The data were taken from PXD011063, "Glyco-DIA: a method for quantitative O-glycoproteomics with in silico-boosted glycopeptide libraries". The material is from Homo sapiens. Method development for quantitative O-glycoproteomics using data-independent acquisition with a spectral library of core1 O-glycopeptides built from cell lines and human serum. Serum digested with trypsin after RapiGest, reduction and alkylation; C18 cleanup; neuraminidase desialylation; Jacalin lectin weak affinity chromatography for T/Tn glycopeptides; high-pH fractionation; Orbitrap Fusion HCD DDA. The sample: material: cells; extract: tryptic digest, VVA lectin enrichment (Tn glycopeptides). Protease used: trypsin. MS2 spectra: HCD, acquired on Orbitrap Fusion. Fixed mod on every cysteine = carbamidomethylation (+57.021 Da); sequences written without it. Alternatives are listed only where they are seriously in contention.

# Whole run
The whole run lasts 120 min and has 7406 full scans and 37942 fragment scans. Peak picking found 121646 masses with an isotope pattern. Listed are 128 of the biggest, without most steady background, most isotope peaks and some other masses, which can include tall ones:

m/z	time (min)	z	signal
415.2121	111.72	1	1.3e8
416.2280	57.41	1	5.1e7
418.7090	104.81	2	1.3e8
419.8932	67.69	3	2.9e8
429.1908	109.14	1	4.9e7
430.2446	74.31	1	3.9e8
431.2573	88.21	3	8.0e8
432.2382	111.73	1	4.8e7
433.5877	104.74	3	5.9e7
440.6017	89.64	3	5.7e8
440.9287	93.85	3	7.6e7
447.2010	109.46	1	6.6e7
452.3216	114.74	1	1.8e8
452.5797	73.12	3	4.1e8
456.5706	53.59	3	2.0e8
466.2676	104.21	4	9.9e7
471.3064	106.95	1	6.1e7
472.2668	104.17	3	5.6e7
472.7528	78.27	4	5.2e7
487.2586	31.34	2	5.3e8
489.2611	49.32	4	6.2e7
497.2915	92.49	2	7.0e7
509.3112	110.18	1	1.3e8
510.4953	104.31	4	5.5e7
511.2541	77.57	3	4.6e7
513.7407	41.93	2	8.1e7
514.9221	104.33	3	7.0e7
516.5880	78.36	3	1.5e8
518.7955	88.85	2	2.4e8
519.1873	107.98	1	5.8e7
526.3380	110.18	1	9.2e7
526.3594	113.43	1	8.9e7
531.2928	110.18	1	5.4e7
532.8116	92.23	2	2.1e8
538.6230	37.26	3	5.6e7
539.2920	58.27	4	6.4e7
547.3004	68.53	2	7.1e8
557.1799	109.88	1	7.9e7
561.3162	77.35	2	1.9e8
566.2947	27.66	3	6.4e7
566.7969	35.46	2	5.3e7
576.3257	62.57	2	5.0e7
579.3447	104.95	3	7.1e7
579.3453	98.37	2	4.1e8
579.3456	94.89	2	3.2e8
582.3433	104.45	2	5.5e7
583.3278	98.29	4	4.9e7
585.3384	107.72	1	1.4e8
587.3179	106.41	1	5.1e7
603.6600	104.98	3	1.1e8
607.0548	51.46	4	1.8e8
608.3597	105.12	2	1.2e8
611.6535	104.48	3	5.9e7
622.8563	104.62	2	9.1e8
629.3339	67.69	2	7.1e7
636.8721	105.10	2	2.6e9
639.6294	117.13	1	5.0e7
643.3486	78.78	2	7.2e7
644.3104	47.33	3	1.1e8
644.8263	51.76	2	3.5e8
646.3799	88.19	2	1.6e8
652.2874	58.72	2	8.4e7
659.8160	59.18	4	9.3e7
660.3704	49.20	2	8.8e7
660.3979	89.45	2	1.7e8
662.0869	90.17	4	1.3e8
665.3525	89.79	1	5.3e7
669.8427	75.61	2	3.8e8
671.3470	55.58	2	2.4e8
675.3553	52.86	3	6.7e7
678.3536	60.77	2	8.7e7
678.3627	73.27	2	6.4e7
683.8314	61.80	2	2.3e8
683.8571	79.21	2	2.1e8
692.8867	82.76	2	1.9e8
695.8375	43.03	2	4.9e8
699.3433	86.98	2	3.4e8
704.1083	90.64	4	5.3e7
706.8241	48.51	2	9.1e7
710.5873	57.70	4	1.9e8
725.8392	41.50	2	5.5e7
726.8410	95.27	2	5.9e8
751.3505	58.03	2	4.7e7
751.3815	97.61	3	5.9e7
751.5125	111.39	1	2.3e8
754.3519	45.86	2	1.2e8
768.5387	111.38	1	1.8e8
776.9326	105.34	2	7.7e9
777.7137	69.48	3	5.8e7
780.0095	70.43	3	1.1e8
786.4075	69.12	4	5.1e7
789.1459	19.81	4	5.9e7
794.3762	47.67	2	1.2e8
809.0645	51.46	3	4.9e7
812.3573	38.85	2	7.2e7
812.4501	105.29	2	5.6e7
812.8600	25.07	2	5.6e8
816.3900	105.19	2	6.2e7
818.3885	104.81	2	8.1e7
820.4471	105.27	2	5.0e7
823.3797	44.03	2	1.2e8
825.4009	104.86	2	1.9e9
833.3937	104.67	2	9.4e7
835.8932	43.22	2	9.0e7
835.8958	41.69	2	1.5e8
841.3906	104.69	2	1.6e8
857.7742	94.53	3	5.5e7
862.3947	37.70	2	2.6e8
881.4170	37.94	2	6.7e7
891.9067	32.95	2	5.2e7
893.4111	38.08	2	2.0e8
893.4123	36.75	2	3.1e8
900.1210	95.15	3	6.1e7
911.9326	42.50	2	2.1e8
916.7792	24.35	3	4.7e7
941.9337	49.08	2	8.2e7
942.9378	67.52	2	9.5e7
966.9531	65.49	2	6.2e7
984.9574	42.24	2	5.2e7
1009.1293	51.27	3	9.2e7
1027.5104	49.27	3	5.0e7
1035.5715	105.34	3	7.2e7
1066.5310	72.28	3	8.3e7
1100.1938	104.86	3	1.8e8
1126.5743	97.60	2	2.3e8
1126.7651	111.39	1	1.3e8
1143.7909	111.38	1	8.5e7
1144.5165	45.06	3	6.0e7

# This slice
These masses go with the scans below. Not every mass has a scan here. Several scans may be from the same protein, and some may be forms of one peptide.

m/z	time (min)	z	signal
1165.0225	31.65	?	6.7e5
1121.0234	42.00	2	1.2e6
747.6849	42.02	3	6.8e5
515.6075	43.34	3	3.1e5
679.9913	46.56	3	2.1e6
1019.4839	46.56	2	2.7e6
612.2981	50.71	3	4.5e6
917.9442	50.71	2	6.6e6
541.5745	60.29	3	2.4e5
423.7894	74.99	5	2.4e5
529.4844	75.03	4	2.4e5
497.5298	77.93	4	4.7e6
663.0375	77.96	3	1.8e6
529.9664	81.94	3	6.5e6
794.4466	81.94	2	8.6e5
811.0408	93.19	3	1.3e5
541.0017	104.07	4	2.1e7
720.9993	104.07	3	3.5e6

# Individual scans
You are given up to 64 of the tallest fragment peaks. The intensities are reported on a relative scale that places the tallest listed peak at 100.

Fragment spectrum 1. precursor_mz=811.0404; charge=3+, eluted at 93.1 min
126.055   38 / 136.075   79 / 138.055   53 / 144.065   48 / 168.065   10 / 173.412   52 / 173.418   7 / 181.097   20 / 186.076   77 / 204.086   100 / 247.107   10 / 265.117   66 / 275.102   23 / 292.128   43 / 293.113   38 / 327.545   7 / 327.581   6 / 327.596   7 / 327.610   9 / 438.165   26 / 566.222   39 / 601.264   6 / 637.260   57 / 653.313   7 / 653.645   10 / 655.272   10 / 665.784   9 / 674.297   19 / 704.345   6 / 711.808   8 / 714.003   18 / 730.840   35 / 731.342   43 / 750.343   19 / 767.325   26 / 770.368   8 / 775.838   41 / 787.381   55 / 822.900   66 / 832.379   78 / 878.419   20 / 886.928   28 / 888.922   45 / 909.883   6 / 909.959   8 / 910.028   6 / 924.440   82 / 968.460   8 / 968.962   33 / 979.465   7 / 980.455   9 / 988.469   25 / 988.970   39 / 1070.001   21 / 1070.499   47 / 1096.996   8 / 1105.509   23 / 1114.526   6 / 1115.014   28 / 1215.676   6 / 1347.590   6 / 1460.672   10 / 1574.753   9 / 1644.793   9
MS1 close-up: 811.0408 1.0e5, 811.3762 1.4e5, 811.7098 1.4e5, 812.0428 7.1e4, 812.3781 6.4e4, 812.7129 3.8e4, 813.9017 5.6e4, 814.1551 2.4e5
Identified fragments: no ion series assigned
Plausible peptides: not identified

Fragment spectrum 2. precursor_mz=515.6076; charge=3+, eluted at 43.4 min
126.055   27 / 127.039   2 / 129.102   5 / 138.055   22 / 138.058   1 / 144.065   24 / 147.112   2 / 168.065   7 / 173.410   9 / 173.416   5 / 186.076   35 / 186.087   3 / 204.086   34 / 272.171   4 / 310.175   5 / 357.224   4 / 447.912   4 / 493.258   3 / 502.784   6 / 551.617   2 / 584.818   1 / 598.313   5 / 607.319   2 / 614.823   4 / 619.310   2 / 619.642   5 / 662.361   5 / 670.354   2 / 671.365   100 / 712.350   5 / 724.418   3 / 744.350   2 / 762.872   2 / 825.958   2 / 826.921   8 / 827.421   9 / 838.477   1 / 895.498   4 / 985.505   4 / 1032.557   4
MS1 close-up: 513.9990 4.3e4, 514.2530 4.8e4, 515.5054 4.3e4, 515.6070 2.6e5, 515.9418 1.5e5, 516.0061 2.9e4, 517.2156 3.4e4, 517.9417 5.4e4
Identified fragments: y1 +K (147.112), y2 +Y (310.175), y9 (985.505), y9++ (493.258), y11++ +SR (614.823), b3 +ISR (357.224), b8 (838.477), b9 +G (895.498), b10 +H (1032.557), b11++ +Y (598.313), y1-H2O (129.102), HexNAc fragment oxonium (138.055), HexNAc fragment oxonium (144.065), HexNAc-2H2O oxonium (168.065), HexNAc-H2O oxonium (186.076), HexNAc oxonium (204.086), Y0+++ (447.912), Y0++ (671.365)
Plausible peptides:
#1 ISRPPTSVGHYK + O-linked sugar of composition HexNAc1 (+203.079 Da) (site open) - probable

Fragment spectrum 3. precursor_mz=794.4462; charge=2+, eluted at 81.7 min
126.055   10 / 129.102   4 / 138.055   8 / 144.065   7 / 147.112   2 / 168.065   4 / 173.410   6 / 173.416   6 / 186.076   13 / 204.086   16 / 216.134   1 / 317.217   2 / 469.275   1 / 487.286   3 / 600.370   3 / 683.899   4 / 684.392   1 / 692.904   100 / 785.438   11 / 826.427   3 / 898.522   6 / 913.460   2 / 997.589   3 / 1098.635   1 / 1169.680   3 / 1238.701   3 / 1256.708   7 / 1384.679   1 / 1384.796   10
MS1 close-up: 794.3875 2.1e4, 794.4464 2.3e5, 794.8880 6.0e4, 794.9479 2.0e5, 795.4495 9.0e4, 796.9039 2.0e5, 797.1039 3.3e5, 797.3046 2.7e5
Identified fragments: y1 +K (147.112), y3 +GI (317.217), y7 (785.438), y8 +I (898.522), y9 +V (997.589), y10 +T (1098.635), y11 +A (1169.680), y12 +S (1256.708), b2 +KS (216.134), b5 +ATV (487.286), b6 +I (600.370), b12 (1238.701), y1-H2O (129.102), b5-H2O (469.275), HexNAc fragment oxonium (138.055), HexNAc fragment oxonium (144.065), HexNAc-2H2O oxonium (168.065), HexNAc-H2O oxonium (186.076), HexNAc oxonium (204.086), Y0++ (692.904), Y0 (1384.796)
Plausible peptides:
#1 KSATVIPEIEGIK, carrying O-linked sugar of composition HexNAc1 (+203.079 Da) at an undetermined site - probable

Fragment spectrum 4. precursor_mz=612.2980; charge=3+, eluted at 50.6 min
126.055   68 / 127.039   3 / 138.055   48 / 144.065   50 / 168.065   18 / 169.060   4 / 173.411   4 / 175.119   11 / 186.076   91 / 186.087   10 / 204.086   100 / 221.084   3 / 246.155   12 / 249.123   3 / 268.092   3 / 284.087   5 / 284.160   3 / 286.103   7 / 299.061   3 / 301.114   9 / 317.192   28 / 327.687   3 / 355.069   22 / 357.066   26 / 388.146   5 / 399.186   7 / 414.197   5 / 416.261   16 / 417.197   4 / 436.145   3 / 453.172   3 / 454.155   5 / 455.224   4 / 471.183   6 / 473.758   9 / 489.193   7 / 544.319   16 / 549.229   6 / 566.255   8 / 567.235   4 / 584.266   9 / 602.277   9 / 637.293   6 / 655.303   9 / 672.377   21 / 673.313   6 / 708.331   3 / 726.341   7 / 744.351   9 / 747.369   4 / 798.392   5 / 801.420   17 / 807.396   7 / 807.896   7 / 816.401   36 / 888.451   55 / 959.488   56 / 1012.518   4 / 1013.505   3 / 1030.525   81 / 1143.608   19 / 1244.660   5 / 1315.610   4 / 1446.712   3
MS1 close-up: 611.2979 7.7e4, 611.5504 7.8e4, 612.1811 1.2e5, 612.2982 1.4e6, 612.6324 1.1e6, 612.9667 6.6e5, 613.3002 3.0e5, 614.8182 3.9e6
Identified fragments: y1 +R (175.119), y2 +A (246.155), y3 +A (317.192), y4 +V (416.261), y5 +Q (544.319), y6 +Q (672.377), y7 +E (801.420), y8 +S (888.451), y9 +A (959.488), y10 +A (1030.525), y11 +I (1143.608), y12 +T (1244.660), y14 +DS (1446.712), b2 +GQ (186.087), b3 +D (301.114), b4 +S (388.146), b5 +T (489.193), b6 +I (602.277), b7 +A (673.313), b8 +A (744.351), b13 (1315.610), y10-H2O (1012.518), y10-NH3 (1013.505), b2-NH3 (169.060), b3-NH3 (284.087), b5-H2O (471.183), b6-H2O (584.266), b7-H2O (655.303), b8-H2O (726.341), HexNAc fragment oxonium (138.055), HexNAc fragment oxonium (144.065), HexNAc-2H2O oxonium (168.065), HexNAc-H2O oxonium (186.076), HexNAc oxonium (204.086), Y0++ (816.401), int(DSTI) (417.197)
Plausible peptides:
#1 GQDSTIAASEQQVAAR, carrying O-linked sugar of composition HexNAc1 (+203.079 Da) at an undetermined site - probable

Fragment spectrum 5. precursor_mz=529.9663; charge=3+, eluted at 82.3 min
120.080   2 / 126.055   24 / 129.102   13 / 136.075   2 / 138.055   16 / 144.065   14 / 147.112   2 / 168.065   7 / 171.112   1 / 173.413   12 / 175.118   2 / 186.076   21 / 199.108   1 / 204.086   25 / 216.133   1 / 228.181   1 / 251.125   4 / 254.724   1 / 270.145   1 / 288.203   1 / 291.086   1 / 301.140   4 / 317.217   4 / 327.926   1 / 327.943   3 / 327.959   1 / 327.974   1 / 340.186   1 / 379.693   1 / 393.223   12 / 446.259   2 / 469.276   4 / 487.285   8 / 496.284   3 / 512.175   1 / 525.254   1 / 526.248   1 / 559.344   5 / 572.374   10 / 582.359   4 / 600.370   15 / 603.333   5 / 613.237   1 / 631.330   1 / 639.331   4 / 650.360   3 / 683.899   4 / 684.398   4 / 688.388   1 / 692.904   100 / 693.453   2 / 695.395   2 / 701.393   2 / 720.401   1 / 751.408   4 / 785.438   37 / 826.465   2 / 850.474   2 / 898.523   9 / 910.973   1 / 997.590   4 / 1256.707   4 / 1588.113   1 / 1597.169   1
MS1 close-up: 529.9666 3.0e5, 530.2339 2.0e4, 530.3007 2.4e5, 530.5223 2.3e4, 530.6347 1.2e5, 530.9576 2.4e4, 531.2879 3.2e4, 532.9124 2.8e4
Identified fragments: y1 +K (147.112), y3 +GI (317.217), y4 +E (446.259), y5 +I (559.344), y6 +E (688.388), y7 +P (785.438), y7++ (393.223), y8 +I (898.523), y9 +V (997.590), y12 +SAT (1256.707), b2 +KS (216.133), b5 +ATV (487.285), b6 +I (600.370), b8 +PE (826.465), y1-H2O (129.102), b2-NH3 (199.108), b3-NH3 (270.145), b5-H2O (469.276), b6-H2O (582.359), a6 (572.374), HexNAc fragment oxonium (138.055), HexNAc fragment oxonium (144.065), HexNAc-2H2O oxonium (168.065), HexNAc-H2O oxonium (186.076), HexNAc oxonium (204.086), Y0++ (692.904), int(GI) (171.112), int(IPE) (340.186), int(PEIEG) (526.248), int(PEIEGI) (639.331)
Plausible peptides:
#1 KSATVIPEIEGIK, carrying O-linked sugar of composition HexNAc1 (+203.079 Da) at an undetermined site - probable

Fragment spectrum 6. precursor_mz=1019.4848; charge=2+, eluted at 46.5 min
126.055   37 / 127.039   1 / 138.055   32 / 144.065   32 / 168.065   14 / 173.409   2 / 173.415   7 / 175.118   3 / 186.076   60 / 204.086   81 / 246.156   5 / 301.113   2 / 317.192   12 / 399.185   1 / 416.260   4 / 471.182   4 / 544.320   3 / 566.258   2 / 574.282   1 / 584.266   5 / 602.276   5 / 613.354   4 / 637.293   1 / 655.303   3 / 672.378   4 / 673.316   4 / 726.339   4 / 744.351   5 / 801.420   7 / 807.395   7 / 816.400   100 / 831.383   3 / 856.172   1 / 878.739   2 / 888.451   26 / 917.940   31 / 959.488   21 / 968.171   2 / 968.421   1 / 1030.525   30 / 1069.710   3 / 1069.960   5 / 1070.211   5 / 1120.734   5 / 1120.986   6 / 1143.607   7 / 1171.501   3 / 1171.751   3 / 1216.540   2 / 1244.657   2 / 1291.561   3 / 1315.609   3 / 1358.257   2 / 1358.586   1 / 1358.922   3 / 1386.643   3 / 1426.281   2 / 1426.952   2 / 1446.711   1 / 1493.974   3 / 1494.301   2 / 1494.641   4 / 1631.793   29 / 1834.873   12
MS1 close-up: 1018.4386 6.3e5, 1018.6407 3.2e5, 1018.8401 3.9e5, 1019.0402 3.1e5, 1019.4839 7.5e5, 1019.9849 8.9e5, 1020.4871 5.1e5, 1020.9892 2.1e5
Identified fragments: y1 +R (175.118), y2 +A (246.156), y3 +A (317.192), y4 +V (416.260), y5 +Q (544.320), y6 +Q (672.378), y7 +E (801.420), y8 +S (888.451), y9 +A (959.488), y10 +A (1030.525), y11 +I (1143.607), y12 +T (1244.657), y14 +DS (1446.711), b3 +GQD (301.113), b6 +STI (602.276), b7 +A (673.316), b8 +A (744.351), b9 +S (831.383), b12 +EQQ (1216.540), b13 +V (1315.609), b14 +A (1386.643), b5-H2O (471.182), b6-H2O (584.266), b7-H2O (655.303), b8-H2O (726.339), a6 (574.282), HexNAc fragment oxonium (138.055), HexNAc fragment oxonium (144.065), HexNAc-2H2O oxonium (168.065), HexNAc-H2O oxonium (186.076), HexNAc oxonium (204.086), Y0++ (816.400), Y1++ (917.940), Y0 (1631.793), Y1 (1834.873)
Plausible peptides:
#1 GQDSTIAASEQQVAAR + O-linked sugar of composition HexNAc2 (+406.159 Da) (site open) - probable

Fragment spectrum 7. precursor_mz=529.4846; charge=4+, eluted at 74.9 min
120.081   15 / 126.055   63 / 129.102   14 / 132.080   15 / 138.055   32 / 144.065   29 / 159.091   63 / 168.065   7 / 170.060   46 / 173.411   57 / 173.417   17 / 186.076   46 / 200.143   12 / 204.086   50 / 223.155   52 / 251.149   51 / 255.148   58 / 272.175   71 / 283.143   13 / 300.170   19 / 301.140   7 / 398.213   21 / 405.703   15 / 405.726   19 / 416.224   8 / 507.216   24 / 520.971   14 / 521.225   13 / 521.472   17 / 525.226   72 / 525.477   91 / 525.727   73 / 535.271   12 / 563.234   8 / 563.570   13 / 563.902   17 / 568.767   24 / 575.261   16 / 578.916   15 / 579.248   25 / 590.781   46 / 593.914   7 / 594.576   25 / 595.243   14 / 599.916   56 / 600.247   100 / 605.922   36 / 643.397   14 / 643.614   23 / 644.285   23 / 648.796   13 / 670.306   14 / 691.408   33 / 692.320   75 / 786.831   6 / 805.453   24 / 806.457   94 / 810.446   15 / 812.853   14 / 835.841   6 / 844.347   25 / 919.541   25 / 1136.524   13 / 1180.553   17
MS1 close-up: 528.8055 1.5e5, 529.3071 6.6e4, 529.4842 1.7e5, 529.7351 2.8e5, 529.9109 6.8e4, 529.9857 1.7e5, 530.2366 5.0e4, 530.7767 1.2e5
Identified fragments: y3 +HNK (398.213), y4 +H (535.271), y6++ +FQ (405.703), y9++ +HSD (575.261), y10++ +F (648.796), y12++ +EM(+15.99) (786.831), y13++ +D (844.347), y13+++ (563.234), y14+++ +Q (605.922), y15+++ +L (643.614), b2 +WL (300.170), y1-H2O (129.102), y13-NH3++ (835.841), a2 (272.175), p-NH3++++ (525.226), imm. F (120.081), imm. W (159.091), p-NH3++++ M+1 (525.477), p-NH3++++ M+2 (525.727), y13+++ M+1 (563.570), y13+++ M+2 (563.902)
Plausible peptides:
#1 WLQDEM(+15.99)FHSDFQHHNK - secure

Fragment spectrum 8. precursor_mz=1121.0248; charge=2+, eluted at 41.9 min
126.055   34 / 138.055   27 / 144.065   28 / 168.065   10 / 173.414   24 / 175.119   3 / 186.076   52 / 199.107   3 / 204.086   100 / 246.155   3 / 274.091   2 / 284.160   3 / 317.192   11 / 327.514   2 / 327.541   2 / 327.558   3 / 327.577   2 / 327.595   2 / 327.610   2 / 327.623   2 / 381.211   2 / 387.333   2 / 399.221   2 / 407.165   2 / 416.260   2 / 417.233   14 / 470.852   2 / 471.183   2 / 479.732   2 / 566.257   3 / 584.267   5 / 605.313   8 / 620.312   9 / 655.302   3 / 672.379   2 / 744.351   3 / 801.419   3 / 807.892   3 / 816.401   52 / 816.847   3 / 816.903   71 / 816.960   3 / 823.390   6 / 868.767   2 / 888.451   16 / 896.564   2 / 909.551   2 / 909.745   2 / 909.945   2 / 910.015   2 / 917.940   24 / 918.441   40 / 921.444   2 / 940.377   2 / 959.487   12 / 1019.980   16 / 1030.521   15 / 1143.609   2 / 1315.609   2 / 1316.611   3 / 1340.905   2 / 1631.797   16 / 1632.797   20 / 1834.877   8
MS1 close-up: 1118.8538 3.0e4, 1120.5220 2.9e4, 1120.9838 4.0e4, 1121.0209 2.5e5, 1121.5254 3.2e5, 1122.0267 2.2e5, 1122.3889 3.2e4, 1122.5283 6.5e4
Identified fragments: y1 +R (175.119), y2 +A (246.155), y3 +A (317.192), y4 +V (416.260), y6 +QQ (672.379), y7 +E (801.419), y8 +S (888.451), y9 +A (959.487), y10 +A (1030.521), y11 +I (1143.609), b8 (744.351), b13 (1315.609), b5-H2O (471.183), b6-H2O (584.267), b7-H2O (655.302), HexNAc fragment oxonium (138.055), HexNAc fragment oxonium (144.065), HexNAc-2H2O oxonium (168.065), HexNAc-H2O oxonium (186.076), HexNAc oxonium (204.086), Y0++ (816.401), Y1++ (917.940), Y0 (1631.797), Y1 (1834.877), Y0++ M+1 (816.903), Y1++ M+1 (918.441), b13 M+1 (1316.611), Y0 M+1 (1632.797)
Plausible peptides:
#1 GQDSTIAASEQQVAAR with O-linked sugar of composition HexNAc3 (+609.238 Da) (unlocalised) - probable

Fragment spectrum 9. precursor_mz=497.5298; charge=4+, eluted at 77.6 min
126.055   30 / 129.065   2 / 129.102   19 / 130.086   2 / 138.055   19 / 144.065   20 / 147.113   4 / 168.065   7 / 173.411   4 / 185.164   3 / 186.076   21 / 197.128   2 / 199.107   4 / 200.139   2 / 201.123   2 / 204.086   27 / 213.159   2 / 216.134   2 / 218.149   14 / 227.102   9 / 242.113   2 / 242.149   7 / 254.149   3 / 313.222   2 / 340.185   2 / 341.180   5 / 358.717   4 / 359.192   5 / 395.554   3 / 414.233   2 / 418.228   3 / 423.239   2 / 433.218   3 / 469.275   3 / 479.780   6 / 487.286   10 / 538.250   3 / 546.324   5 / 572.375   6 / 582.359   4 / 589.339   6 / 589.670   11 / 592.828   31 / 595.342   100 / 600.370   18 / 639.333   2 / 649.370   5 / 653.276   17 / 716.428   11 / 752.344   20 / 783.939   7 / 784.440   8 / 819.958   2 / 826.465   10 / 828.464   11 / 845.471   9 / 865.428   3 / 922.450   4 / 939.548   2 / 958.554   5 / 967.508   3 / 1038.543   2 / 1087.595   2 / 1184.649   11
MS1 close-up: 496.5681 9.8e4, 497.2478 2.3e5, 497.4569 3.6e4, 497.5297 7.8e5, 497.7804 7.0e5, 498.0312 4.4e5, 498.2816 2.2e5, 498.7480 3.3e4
Identified fragments: y1 +K (147.113), y2 +A (218.149), y4 +AE (418.228), y5 +K (546.324), y7 +GI (716.428), y7++ (358.717), y8 +E (845.471), y8++ (423.239), y9 +I (958.554), y9++ (479.780), y10 +E (1087.595), y11 +P (1184.649), y11++ (592.828), y11+++ (395.554), y12++ +I (649.370), y16++ (828.464), b2 +KS (216.134), b5 +ATV (487.286), b6 +I (600.370), b8 +PE (826.465), b9 +I (939.548), b15++ (783.939), y1-H2O (129.102), y1-NH3 (130.086), y2-H2O (200.139), y2-NH3 (201.123), y8-H2O++ (414.233), b2-NH3 (199.107), b5-H2O (469.275), b6-H2O (582.359), a6 (572.375), HexNAc fragment oxonium (138.055), HexNAc fragment oxonium (144.065), HexNAc-2H2O oxonium (168.065), HexNAc-H2O oxonium (186.076), HexNAc oxonium (204.086), Y0+++ (595.342), int(VI-CO) (185.164), int(VI) (213.159), int(PE) (227.102), int(IKA) (313.222), int(IPE) (340.185), int(SATV) (359.192), int(PEIEGI) (639.333), b15++ M+1 (784.440)
Plausible peptides:
#1 KSATVIPEIEGIKAEAK, carrying O-linked sugar of composition HexNAc1 (+203.079 Da) at an undetermined site - probable

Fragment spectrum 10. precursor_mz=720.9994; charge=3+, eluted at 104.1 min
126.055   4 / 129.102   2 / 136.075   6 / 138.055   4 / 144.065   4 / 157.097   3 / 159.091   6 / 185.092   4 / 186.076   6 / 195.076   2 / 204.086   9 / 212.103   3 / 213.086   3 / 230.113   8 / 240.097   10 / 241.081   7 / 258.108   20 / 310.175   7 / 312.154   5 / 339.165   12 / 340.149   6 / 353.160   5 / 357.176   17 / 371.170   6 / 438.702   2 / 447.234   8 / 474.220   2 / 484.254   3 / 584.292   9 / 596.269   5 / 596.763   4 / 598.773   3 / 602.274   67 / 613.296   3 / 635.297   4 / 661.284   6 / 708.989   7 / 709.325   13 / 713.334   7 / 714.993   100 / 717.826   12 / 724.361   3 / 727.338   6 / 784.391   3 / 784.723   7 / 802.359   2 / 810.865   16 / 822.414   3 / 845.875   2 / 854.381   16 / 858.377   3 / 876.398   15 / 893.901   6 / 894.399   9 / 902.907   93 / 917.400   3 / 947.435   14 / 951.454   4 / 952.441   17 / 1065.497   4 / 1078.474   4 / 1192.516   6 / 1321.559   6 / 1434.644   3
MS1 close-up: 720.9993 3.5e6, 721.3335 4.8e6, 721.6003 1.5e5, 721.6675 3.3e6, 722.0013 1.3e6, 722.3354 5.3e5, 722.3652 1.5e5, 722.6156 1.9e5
Identified fragments: y2 +YK (310.175), y3 +H (447.234), y4 +H (584.292), y5 +E (713.334), y6 +Y (876.398), y6++ (438.702), y7 +A (947.435), y7++ (474.220), y8 +M (1078.474), y9 +N (1192.516), y9++ (596.763), y10 +E (1321.559), y10++ (661.284), y11 +L (1434.644), y11++ (717.826), y12++ +W (810.865), y13++ +S (854.381), y14++ +P (902.907), y14+++ (602.274), y15++ +V (952.441), y15+++ (635.297), b2 +QE (258.108), b3 +V (357.176), b6 +PSW (727.338), y1-H2O (129.102), y12-NH3++ (802.359), y13-NH3++ (845.875), y14-H2O++ (893.901), y14-NH3++ (894.399), b2-H2O (240.097), b2-NH3 (241.081), b3-H2O (339.165), b3-NH3 (340.149), b6-H2O (709.325), b7-H2O (822.414), b8-H2O (951.454), b9-H2O (1065.497), b15-H2O++ (917.400), a2 (230.113), p-H2O+++ (714.993), int(PS-CO) (157.097), int(PS) (185.092), int(PSW-H2O) (353.160), int(PSW) (371.170), int(PSWL) (484.254), int(PSWLE) (613.296), imm. Y (136.075), imm. W (159.091)
Plausible peptides:
#1 QEVPSWLENMAYEHHYK - secure

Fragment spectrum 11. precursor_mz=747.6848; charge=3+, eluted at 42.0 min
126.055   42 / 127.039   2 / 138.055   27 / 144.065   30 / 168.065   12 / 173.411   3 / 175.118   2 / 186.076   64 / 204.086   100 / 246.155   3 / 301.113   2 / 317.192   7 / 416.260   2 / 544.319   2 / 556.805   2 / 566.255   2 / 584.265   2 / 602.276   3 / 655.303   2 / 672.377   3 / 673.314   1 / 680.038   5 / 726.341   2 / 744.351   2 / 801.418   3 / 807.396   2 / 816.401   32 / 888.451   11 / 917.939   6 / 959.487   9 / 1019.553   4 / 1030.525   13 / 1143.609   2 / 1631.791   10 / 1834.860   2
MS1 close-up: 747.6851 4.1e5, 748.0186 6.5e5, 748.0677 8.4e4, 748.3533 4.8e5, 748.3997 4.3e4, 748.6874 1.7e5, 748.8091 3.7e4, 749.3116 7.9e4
Identified fragments: y1 +R (175.118), y2 +A (246.155), y3 +A (317.192), y4 +V (416.260), y5 +Q (544.319), y6 +Q (672.377), y7 +E (801.418), y8 +S (888.451), y9 +A (959.487), y10 +A (1030.525), y11 +I (1143.609), b3 +GQD (301.113), b6 +STI (602.276), b7 +A (673.314), b8 +A (744.351), b6-H2O (584.265), b7-H2O (655.303), b8-H2O (726.341), HexNAc fragment oxonium (138.055), HexNAc fragment oxonium (144.065), HexNAc-2H2O oxonium (168.065), HexNAc-H2O oxonium (186.076), HexNAc oxonium (204.086), Y0++ (816.401), Y1++ (917.939), Y0 (1631.791), Y1 (1834.860)
Plausible peptides:
#1 GQDSTIAASEQQVAAR + O-linked sugar of composition HexNAc3 (+609.238 Da) (site open) - probable

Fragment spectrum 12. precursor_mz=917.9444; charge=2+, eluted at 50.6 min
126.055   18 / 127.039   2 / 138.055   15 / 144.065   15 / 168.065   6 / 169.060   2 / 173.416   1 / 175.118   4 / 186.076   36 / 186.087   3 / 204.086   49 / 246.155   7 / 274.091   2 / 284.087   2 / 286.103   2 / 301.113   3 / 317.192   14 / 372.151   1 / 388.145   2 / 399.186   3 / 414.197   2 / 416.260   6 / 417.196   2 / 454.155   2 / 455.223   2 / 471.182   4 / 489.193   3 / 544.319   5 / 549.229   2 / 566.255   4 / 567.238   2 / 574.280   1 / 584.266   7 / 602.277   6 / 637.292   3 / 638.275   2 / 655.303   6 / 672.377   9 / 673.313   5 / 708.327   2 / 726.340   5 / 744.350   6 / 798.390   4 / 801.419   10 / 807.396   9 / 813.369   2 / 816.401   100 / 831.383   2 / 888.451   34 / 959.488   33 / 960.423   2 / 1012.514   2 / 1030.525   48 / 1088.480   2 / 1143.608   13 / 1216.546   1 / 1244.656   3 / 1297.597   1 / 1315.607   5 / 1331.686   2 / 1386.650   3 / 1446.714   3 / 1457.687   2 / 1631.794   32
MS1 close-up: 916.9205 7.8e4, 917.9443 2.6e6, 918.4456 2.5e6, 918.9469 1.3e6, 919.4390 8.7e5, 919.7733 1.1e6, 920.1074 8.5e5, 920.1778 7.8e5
Identified fragments: y1 +R (175.118), y2 +A (246.155), y3 +A (317.192), y4 +V (416.260), y5 +Q (544.319), y6 +Q (672.377), y7 +E (801.419), y8 +S (888.451), y9 +A (959.488), y10 +A (1030.525), y11 +I (1143.608), y12 +T (1244.656), y13 +S (1331.686), y14 +D (1446.714), b2 +GQ (186.087), b3 +D (301.113), b4 +S (388.145), b5 +T (489.193), b6 +I (602.277), b7 +A (673.313), b8 +A (744.350), b9 +S (831.383), b10 +E (960.423), b11 +Q (1088.480), b12 +Q (1216.546), b13 +V (1315.607), b14 +A (1386.650), b15 +A (1457.687), y10-H2O (1012.514), b2-NH3 (169.060), b3-NH3 (284.087), b5-H2O (471.182), b6-H2O (584.266), b7-H2O (655.303), b8-H2O (726.340), b9-H2O (813.369), b13-H2O (1297.597), a6 (574.280), HexNAc fragment oxonium (138.055), HexNAc fragment oxonium (144.065), HexNAc-2H2O oxonium (168.065), HexNAc-H2O oxonium (186.076), HexNAc oxonium (204.086), Y0++ (816.401), Y0 (1631.794), int(DSTI) (417.196)
Plausible peptides:
#1 GQDSTIAASEQQVAAR and O-linked sugar of composition HexNAc1 (+203.079 Da), position not fixed by the fragments - probable

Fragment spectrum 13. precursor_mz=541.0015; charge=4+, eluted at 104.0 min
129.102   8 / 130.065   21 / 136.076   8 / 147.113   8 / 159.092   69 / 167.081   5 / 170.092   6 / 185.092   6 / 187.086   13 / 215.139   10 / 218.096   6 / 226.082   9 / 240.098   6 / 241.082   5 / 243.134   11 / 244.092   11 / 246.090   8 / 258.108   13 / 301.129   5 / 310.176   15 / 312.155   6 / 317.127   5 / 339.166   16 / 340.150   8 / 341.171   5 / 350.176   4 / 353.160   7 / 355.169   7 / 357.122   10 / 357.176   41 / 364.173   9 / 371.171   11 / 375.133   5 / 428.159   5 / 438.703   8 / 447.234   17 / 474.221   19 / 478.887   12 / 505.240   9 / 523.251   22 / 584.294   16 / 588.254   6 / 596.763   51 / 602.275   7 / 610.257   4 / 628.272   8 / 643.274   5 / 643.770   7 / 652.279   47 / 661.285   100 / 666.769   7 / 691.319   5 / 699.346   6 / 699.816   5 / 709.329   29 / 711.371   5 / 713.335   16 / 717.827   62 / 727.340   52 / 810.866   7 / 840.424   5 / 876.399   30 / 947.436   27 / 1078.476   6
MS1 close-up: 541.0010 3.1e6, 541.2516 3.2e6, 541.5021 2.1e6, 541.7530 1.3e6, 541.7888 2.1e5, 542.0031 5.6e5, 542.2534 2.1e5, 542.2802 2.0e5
The same neutral mass as scan 10, at another charge and at about the same time. The peaks in common include that scan's y7, y7++, y8, y9++, y10++, y11++, y12++ and y14+++.
Identified fragments: y1 +K (147.113), y2 +Y (310.176), y3 +H (447.234), y4 +H (584.294), y5 +E (713.335), y6 +Y (876.399), y6++ (438.703), y7 +A (947.436), y7++ (474.221), y8 +M (1078.476), y9++ +N (596.763), y10++ +E (661.285), y11++ +L (717.827), y11+++ (478.887), y12++ +W (810.866), y14+++ +PS (602.275), b2 +QE (258.108), b3 +V (357.176), b6 +PSW (727.340), b7 +L (840.424), y1-H2O (129.102), y9-NH3++ (588.254), y10-H2O++ (652.279), b2-H2O (240.098), b2-NH3 (241.082), b3-H2O (339.166), b3-NH3 (340.150), b5-H2O (523.251), b6-H2O (709.329), a6 (699.346), int(PS-H2O) (167.081), int(PS) (185.092), int(LE-CO) (215.139), int(NM-CO) (218.096), int(EN-H2O) (226.082), int(LE) (243.134), int(EN) (244.092), int(NM) (246.090), int(HY) (301.129), int(NMA) (317.127), int(PSW-H2O) (353.160), int(ENM-H2O) (357.122), int(PSW) (371.171), int(ENM) (375.133), imm. Y (136.076), imm. W (159.092)
Plausible peptides:
#1 QEVPSWLENMAYEHHYK - secure

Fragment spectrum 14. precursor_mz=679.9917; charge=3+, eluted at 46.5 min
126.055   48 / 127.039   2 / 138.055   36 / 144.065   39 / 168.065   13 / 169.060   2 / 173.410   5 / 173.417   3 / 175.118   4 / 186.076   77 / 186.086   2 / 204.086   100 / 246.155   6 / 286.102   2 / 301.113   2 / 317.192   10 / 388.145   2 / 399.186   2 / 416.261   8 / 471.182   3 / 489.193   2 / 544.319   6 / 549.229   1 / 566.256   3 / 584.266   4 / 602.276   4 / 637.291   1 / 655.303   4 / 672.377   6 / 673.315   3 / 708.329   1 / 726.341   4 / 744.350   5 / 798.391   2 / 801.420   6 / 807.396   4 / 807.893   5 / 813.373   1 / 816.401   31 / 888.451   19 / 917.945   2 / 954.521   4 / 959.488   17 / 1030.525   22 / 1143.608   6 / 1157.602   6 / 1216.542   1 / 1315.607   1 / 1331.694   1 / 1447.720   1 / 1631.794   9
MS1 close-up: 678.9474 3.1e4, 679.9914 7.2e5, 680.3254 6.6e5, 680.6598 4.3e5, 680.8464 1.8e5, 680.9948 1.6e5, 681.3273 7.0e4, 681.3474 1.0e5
Identified fragments: y1 +R (175.118), y2 +A (246.155), y3 +A (317.192), y4 +V (416.261), y5 +Q (544.319), y6 +Q (672.377), y7 +E (801.420), y8 +S (888.451), y9 +A (959.488), y10 +A (1030.525), y11 +I (1143.608), y13 +ST (1331.694), b2 +GQ (186.086), b3 +D (301.113), b4 +S (388.145), b5 +T (489.193), b6 +I (602.276), b7 +A (673.315), b8 +A (744.350), b12 (1216.542), b13 +V (1315.607), b2-NH3 (169.060), b5-H2O (471.182), b6-H2O (584.266), b7-H2O (655.303), b8-H2O (726.341), b9-H2O (813.373), HexNAc fragment oxonium (138.055), HexNAc fragment oxonium (144.065), HexNAc-2H2O oxonium (168.065), HexNAc-H2O oxonium (186.076), HexNAc oxonium (204.086), Y0++ (816.401), Y1++ (917.945), Y0 (1631.794)
Plausible peptides:
#1 GQDSTIAASEQQVAAR + O-linked sugar of composition HexNAc2 (+406.159 Da) (site open) - probable

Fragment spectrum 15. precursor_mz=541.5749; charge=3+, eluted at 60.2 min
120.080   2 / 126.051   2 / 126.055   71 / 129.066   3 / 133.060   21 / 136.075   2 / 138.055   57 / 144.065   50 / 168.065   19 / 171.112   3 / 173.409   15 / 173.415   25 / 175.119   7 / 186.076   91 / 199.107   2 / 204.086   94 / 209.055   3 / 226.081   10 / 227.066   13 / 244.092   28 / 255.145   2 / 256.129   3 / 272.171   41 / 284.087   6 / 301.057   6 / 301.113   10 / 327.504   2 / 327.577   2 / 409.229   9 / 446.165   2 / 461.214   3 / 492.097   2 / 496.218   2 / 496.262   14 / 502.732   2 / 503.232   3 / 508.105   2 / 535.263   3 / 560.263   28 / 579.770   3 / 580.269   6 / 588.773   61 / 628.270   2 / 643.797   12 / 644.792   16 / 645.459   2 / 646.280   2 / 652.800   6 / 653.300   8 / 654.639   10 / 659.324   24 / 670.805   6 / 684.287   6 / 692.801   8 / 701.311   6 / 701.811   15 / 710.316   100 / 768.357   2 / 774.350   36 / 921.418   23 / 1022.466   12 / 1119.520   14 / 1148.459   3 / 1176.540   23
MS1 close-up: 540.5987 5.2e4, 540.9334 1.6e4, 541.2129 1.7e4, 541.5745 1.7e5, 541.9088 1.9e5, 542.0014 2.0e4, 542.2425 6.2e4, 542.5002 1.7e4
Identified fragments: y1 +R (175.119), y2 +P (272.171), y3 +H (409.229), y4 +S (496.262), y5 +Y (659.324), y6 +D (774.350), y7 +F (921.418), y7++ (461.214), y8 +T (1022.466), y9 +P (1119.520), y9++ (560.263), y10 +G (1176.540), y10++ (588.773), y11++ +Q (652.800), b2 +DQ (244.092), b3 +G (301.113), b6 +PTF (646.280), b10 (1148.459), y2-NH3 (255.145), y8-H2O++ (502.732), y10-H2O++ (579.770), y11-H2O++ (643.797), b2-H2O (226.081), b2-NH3 (227.066), b3-NH3 (284.087), b6-H2O (628.270), HexNAc fragment oxonium (138.055), HexNAc fragment oxonium (144.065), HexNAc-2H2O oxonium (168.065), HexNAc-H2O oxonium (186.076), HexNAc oxonium (204.086), Y0++ (710.316), int(PT-CO) (171.112), int(PT) (199.107), int(GPT) (256.129), imm. F (120.080), imm. Y (136.075), y11++ M+1 (653.300)
Plausible peptides:
#1 DQGPTFDYSHPR, carrying O-linked sugar of composition HexNAc1 (+203.079 Da) at an undetermined site - probable

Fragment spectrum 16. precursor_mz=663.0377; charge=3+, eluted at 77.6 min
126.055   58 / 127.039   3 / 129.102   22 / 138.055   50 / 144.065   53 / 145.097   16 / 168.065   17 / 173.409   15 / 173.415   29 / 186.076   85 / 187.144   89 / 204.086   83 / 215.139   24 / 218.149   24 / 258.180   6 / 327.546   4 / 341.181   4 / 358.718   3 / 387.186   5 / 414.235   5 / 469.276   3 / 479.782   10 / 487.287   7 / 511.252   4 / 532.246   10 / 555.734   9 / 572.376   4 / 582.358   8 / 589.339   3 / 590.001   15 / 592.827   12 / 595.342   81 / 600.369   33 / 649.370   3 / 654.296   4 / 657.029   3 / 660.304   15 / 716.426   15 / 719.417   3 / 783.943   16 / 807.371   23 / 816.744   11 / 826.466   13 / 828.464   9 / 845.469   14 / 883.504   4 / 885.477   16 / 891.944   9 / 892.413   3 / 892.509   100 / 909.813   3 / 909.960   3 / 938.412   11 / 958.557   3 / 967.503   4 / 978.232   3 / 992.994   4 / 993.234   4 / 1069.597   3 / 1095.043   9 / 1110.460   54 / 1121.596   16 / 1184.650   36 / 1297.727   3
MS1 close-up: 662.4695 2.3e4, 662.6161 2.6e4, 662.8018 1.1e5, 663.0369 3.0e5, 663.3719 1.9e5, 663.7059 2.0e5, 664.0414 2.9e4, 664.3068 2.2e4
Identified fragments: y2 +AK (218.149), y7 (716.426), y7++ (358.718), y8 +E (845.469), y9 +I (958.557), y9++ (479.782), y11 +PE (1184.650), y11++ (592.827), y12 +I (1297.727), y12++ (649.370), y16++ (828.464), b5 (487.287), b6 +I (600.369), b8 +PE (826.466), b14++ (719.417), b15++ +E (783.943), y1-H2O (129.102), y8-H2O++ (414.235), y10-H2O (1069.597), b5-H2O (469.276), b6-H2O (582.358), a6 (572.376), HexNAc fragment oxonium (138.055), HexNAc fragment oxonium (144.065), HexNAc-2H2O oxonium (168.065), HexNAc-H2O oxonium (186.076), HexNAc oxonium (204.086), Y0+++ (595.342), Y0++ (892.509)
Plausible peptides:
#1 KSATVIPEIEGIKAEAK + O-linked sugar of composition HexNAc1 (+203.079 Da) (site open) - probable

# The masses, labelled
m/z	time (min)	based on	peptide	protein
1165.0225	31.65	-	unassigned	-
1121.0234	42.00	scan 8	GQDSTIAASEQQVAAR with O-linked sugar of composition HexNAc3 (+609.238 Da); the site is not settled	VCAN
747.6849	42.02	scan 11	GQDSTIAASEQQVAAR plus O-linked sugar of composition HexNAc3 (+609.238 Da), site not determined	VCAN
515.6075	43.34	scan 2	ISRPPTSVGHYK and O-linked sugar of composition HexNAc1 (+203.079 Da), position not fixed by the fragments	B4GALT3
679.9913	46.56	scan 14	GQDSTIAASEQQVAAR plus O-linked sugar of composition HexNAc2 (+406.159 Da), site not determined	VCAN
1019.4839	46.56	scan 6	GQDSTIAASEQQVAAR with O-linked sugar of composition HexNAc2 (+406.159 Da); the site is not settled	VCAN
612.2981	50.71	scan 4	GQDSTIAASEQQVAAR with O-linked sugar of composition HexNAc1 (+203.079 Da) (unlocalised)	VCAN
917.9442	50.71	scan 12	GQDSTIAASEQQVAAR with O-linked sugar of composition HexNAc1 (+203.079 Da); the site is not settled	VCAN
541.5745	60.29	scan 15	DQGPTFDYSHPR, carrying O-linked sugar of composition HexNAc1 (+203.079 Da) at an undetermined site	B4GALT3
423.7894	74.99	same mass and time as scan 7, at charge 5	WLQDEM(+15.99)FHSDFQHHNK	CKAP5
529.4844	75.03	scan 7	WLQDEM(+15.99)FHSDFQHHNK	CKAP5
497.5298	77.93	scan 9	KSATVIPEIEGIKAEAK with O-linked sugar of composition HexNAc1 (+203.079 Da); the site is not settled	VCAN
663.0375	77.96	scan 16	KSATVIPEIEGIKAEAK and O-linked sugar of composition HexNAc1 (+203.079 Da), position not fixed by the fragments	VCAN
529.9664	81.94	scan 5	KSATVIPEIEGIK with O-linked sugar of composition HexNAc1 (+203.079 Da) (unlocalised)	VCAN
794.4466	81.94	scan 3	KSATVIPEIEGIK + O-linked sugar of composition HexNAc1 (+203.079 Da) (site open)	VCAN
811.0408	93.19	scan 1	unassigned	-
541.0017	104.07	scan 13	QEVPSWLENMAYEHHYK	DDX3X (or a close relative)
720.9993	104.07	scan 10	QEVPSWLENMAYEHHYK	DDX3X (or a close relative)

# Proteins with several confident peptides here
- Scans 2 and 15: 2 peptides of Beta-1,4-galactosyltransferase 3 (B4GALT3, O60512). These scans cover residues 41-52 and 276-287 of its 393 residues.
- Scans 3, 4, 5, 6, 8, 9, 11, 12, 14 and 16: 3 peptides of Versican core protein (VCAN, P13611). These scans cover residues 2698-2714 and 3021-3036 of its 3396 residues.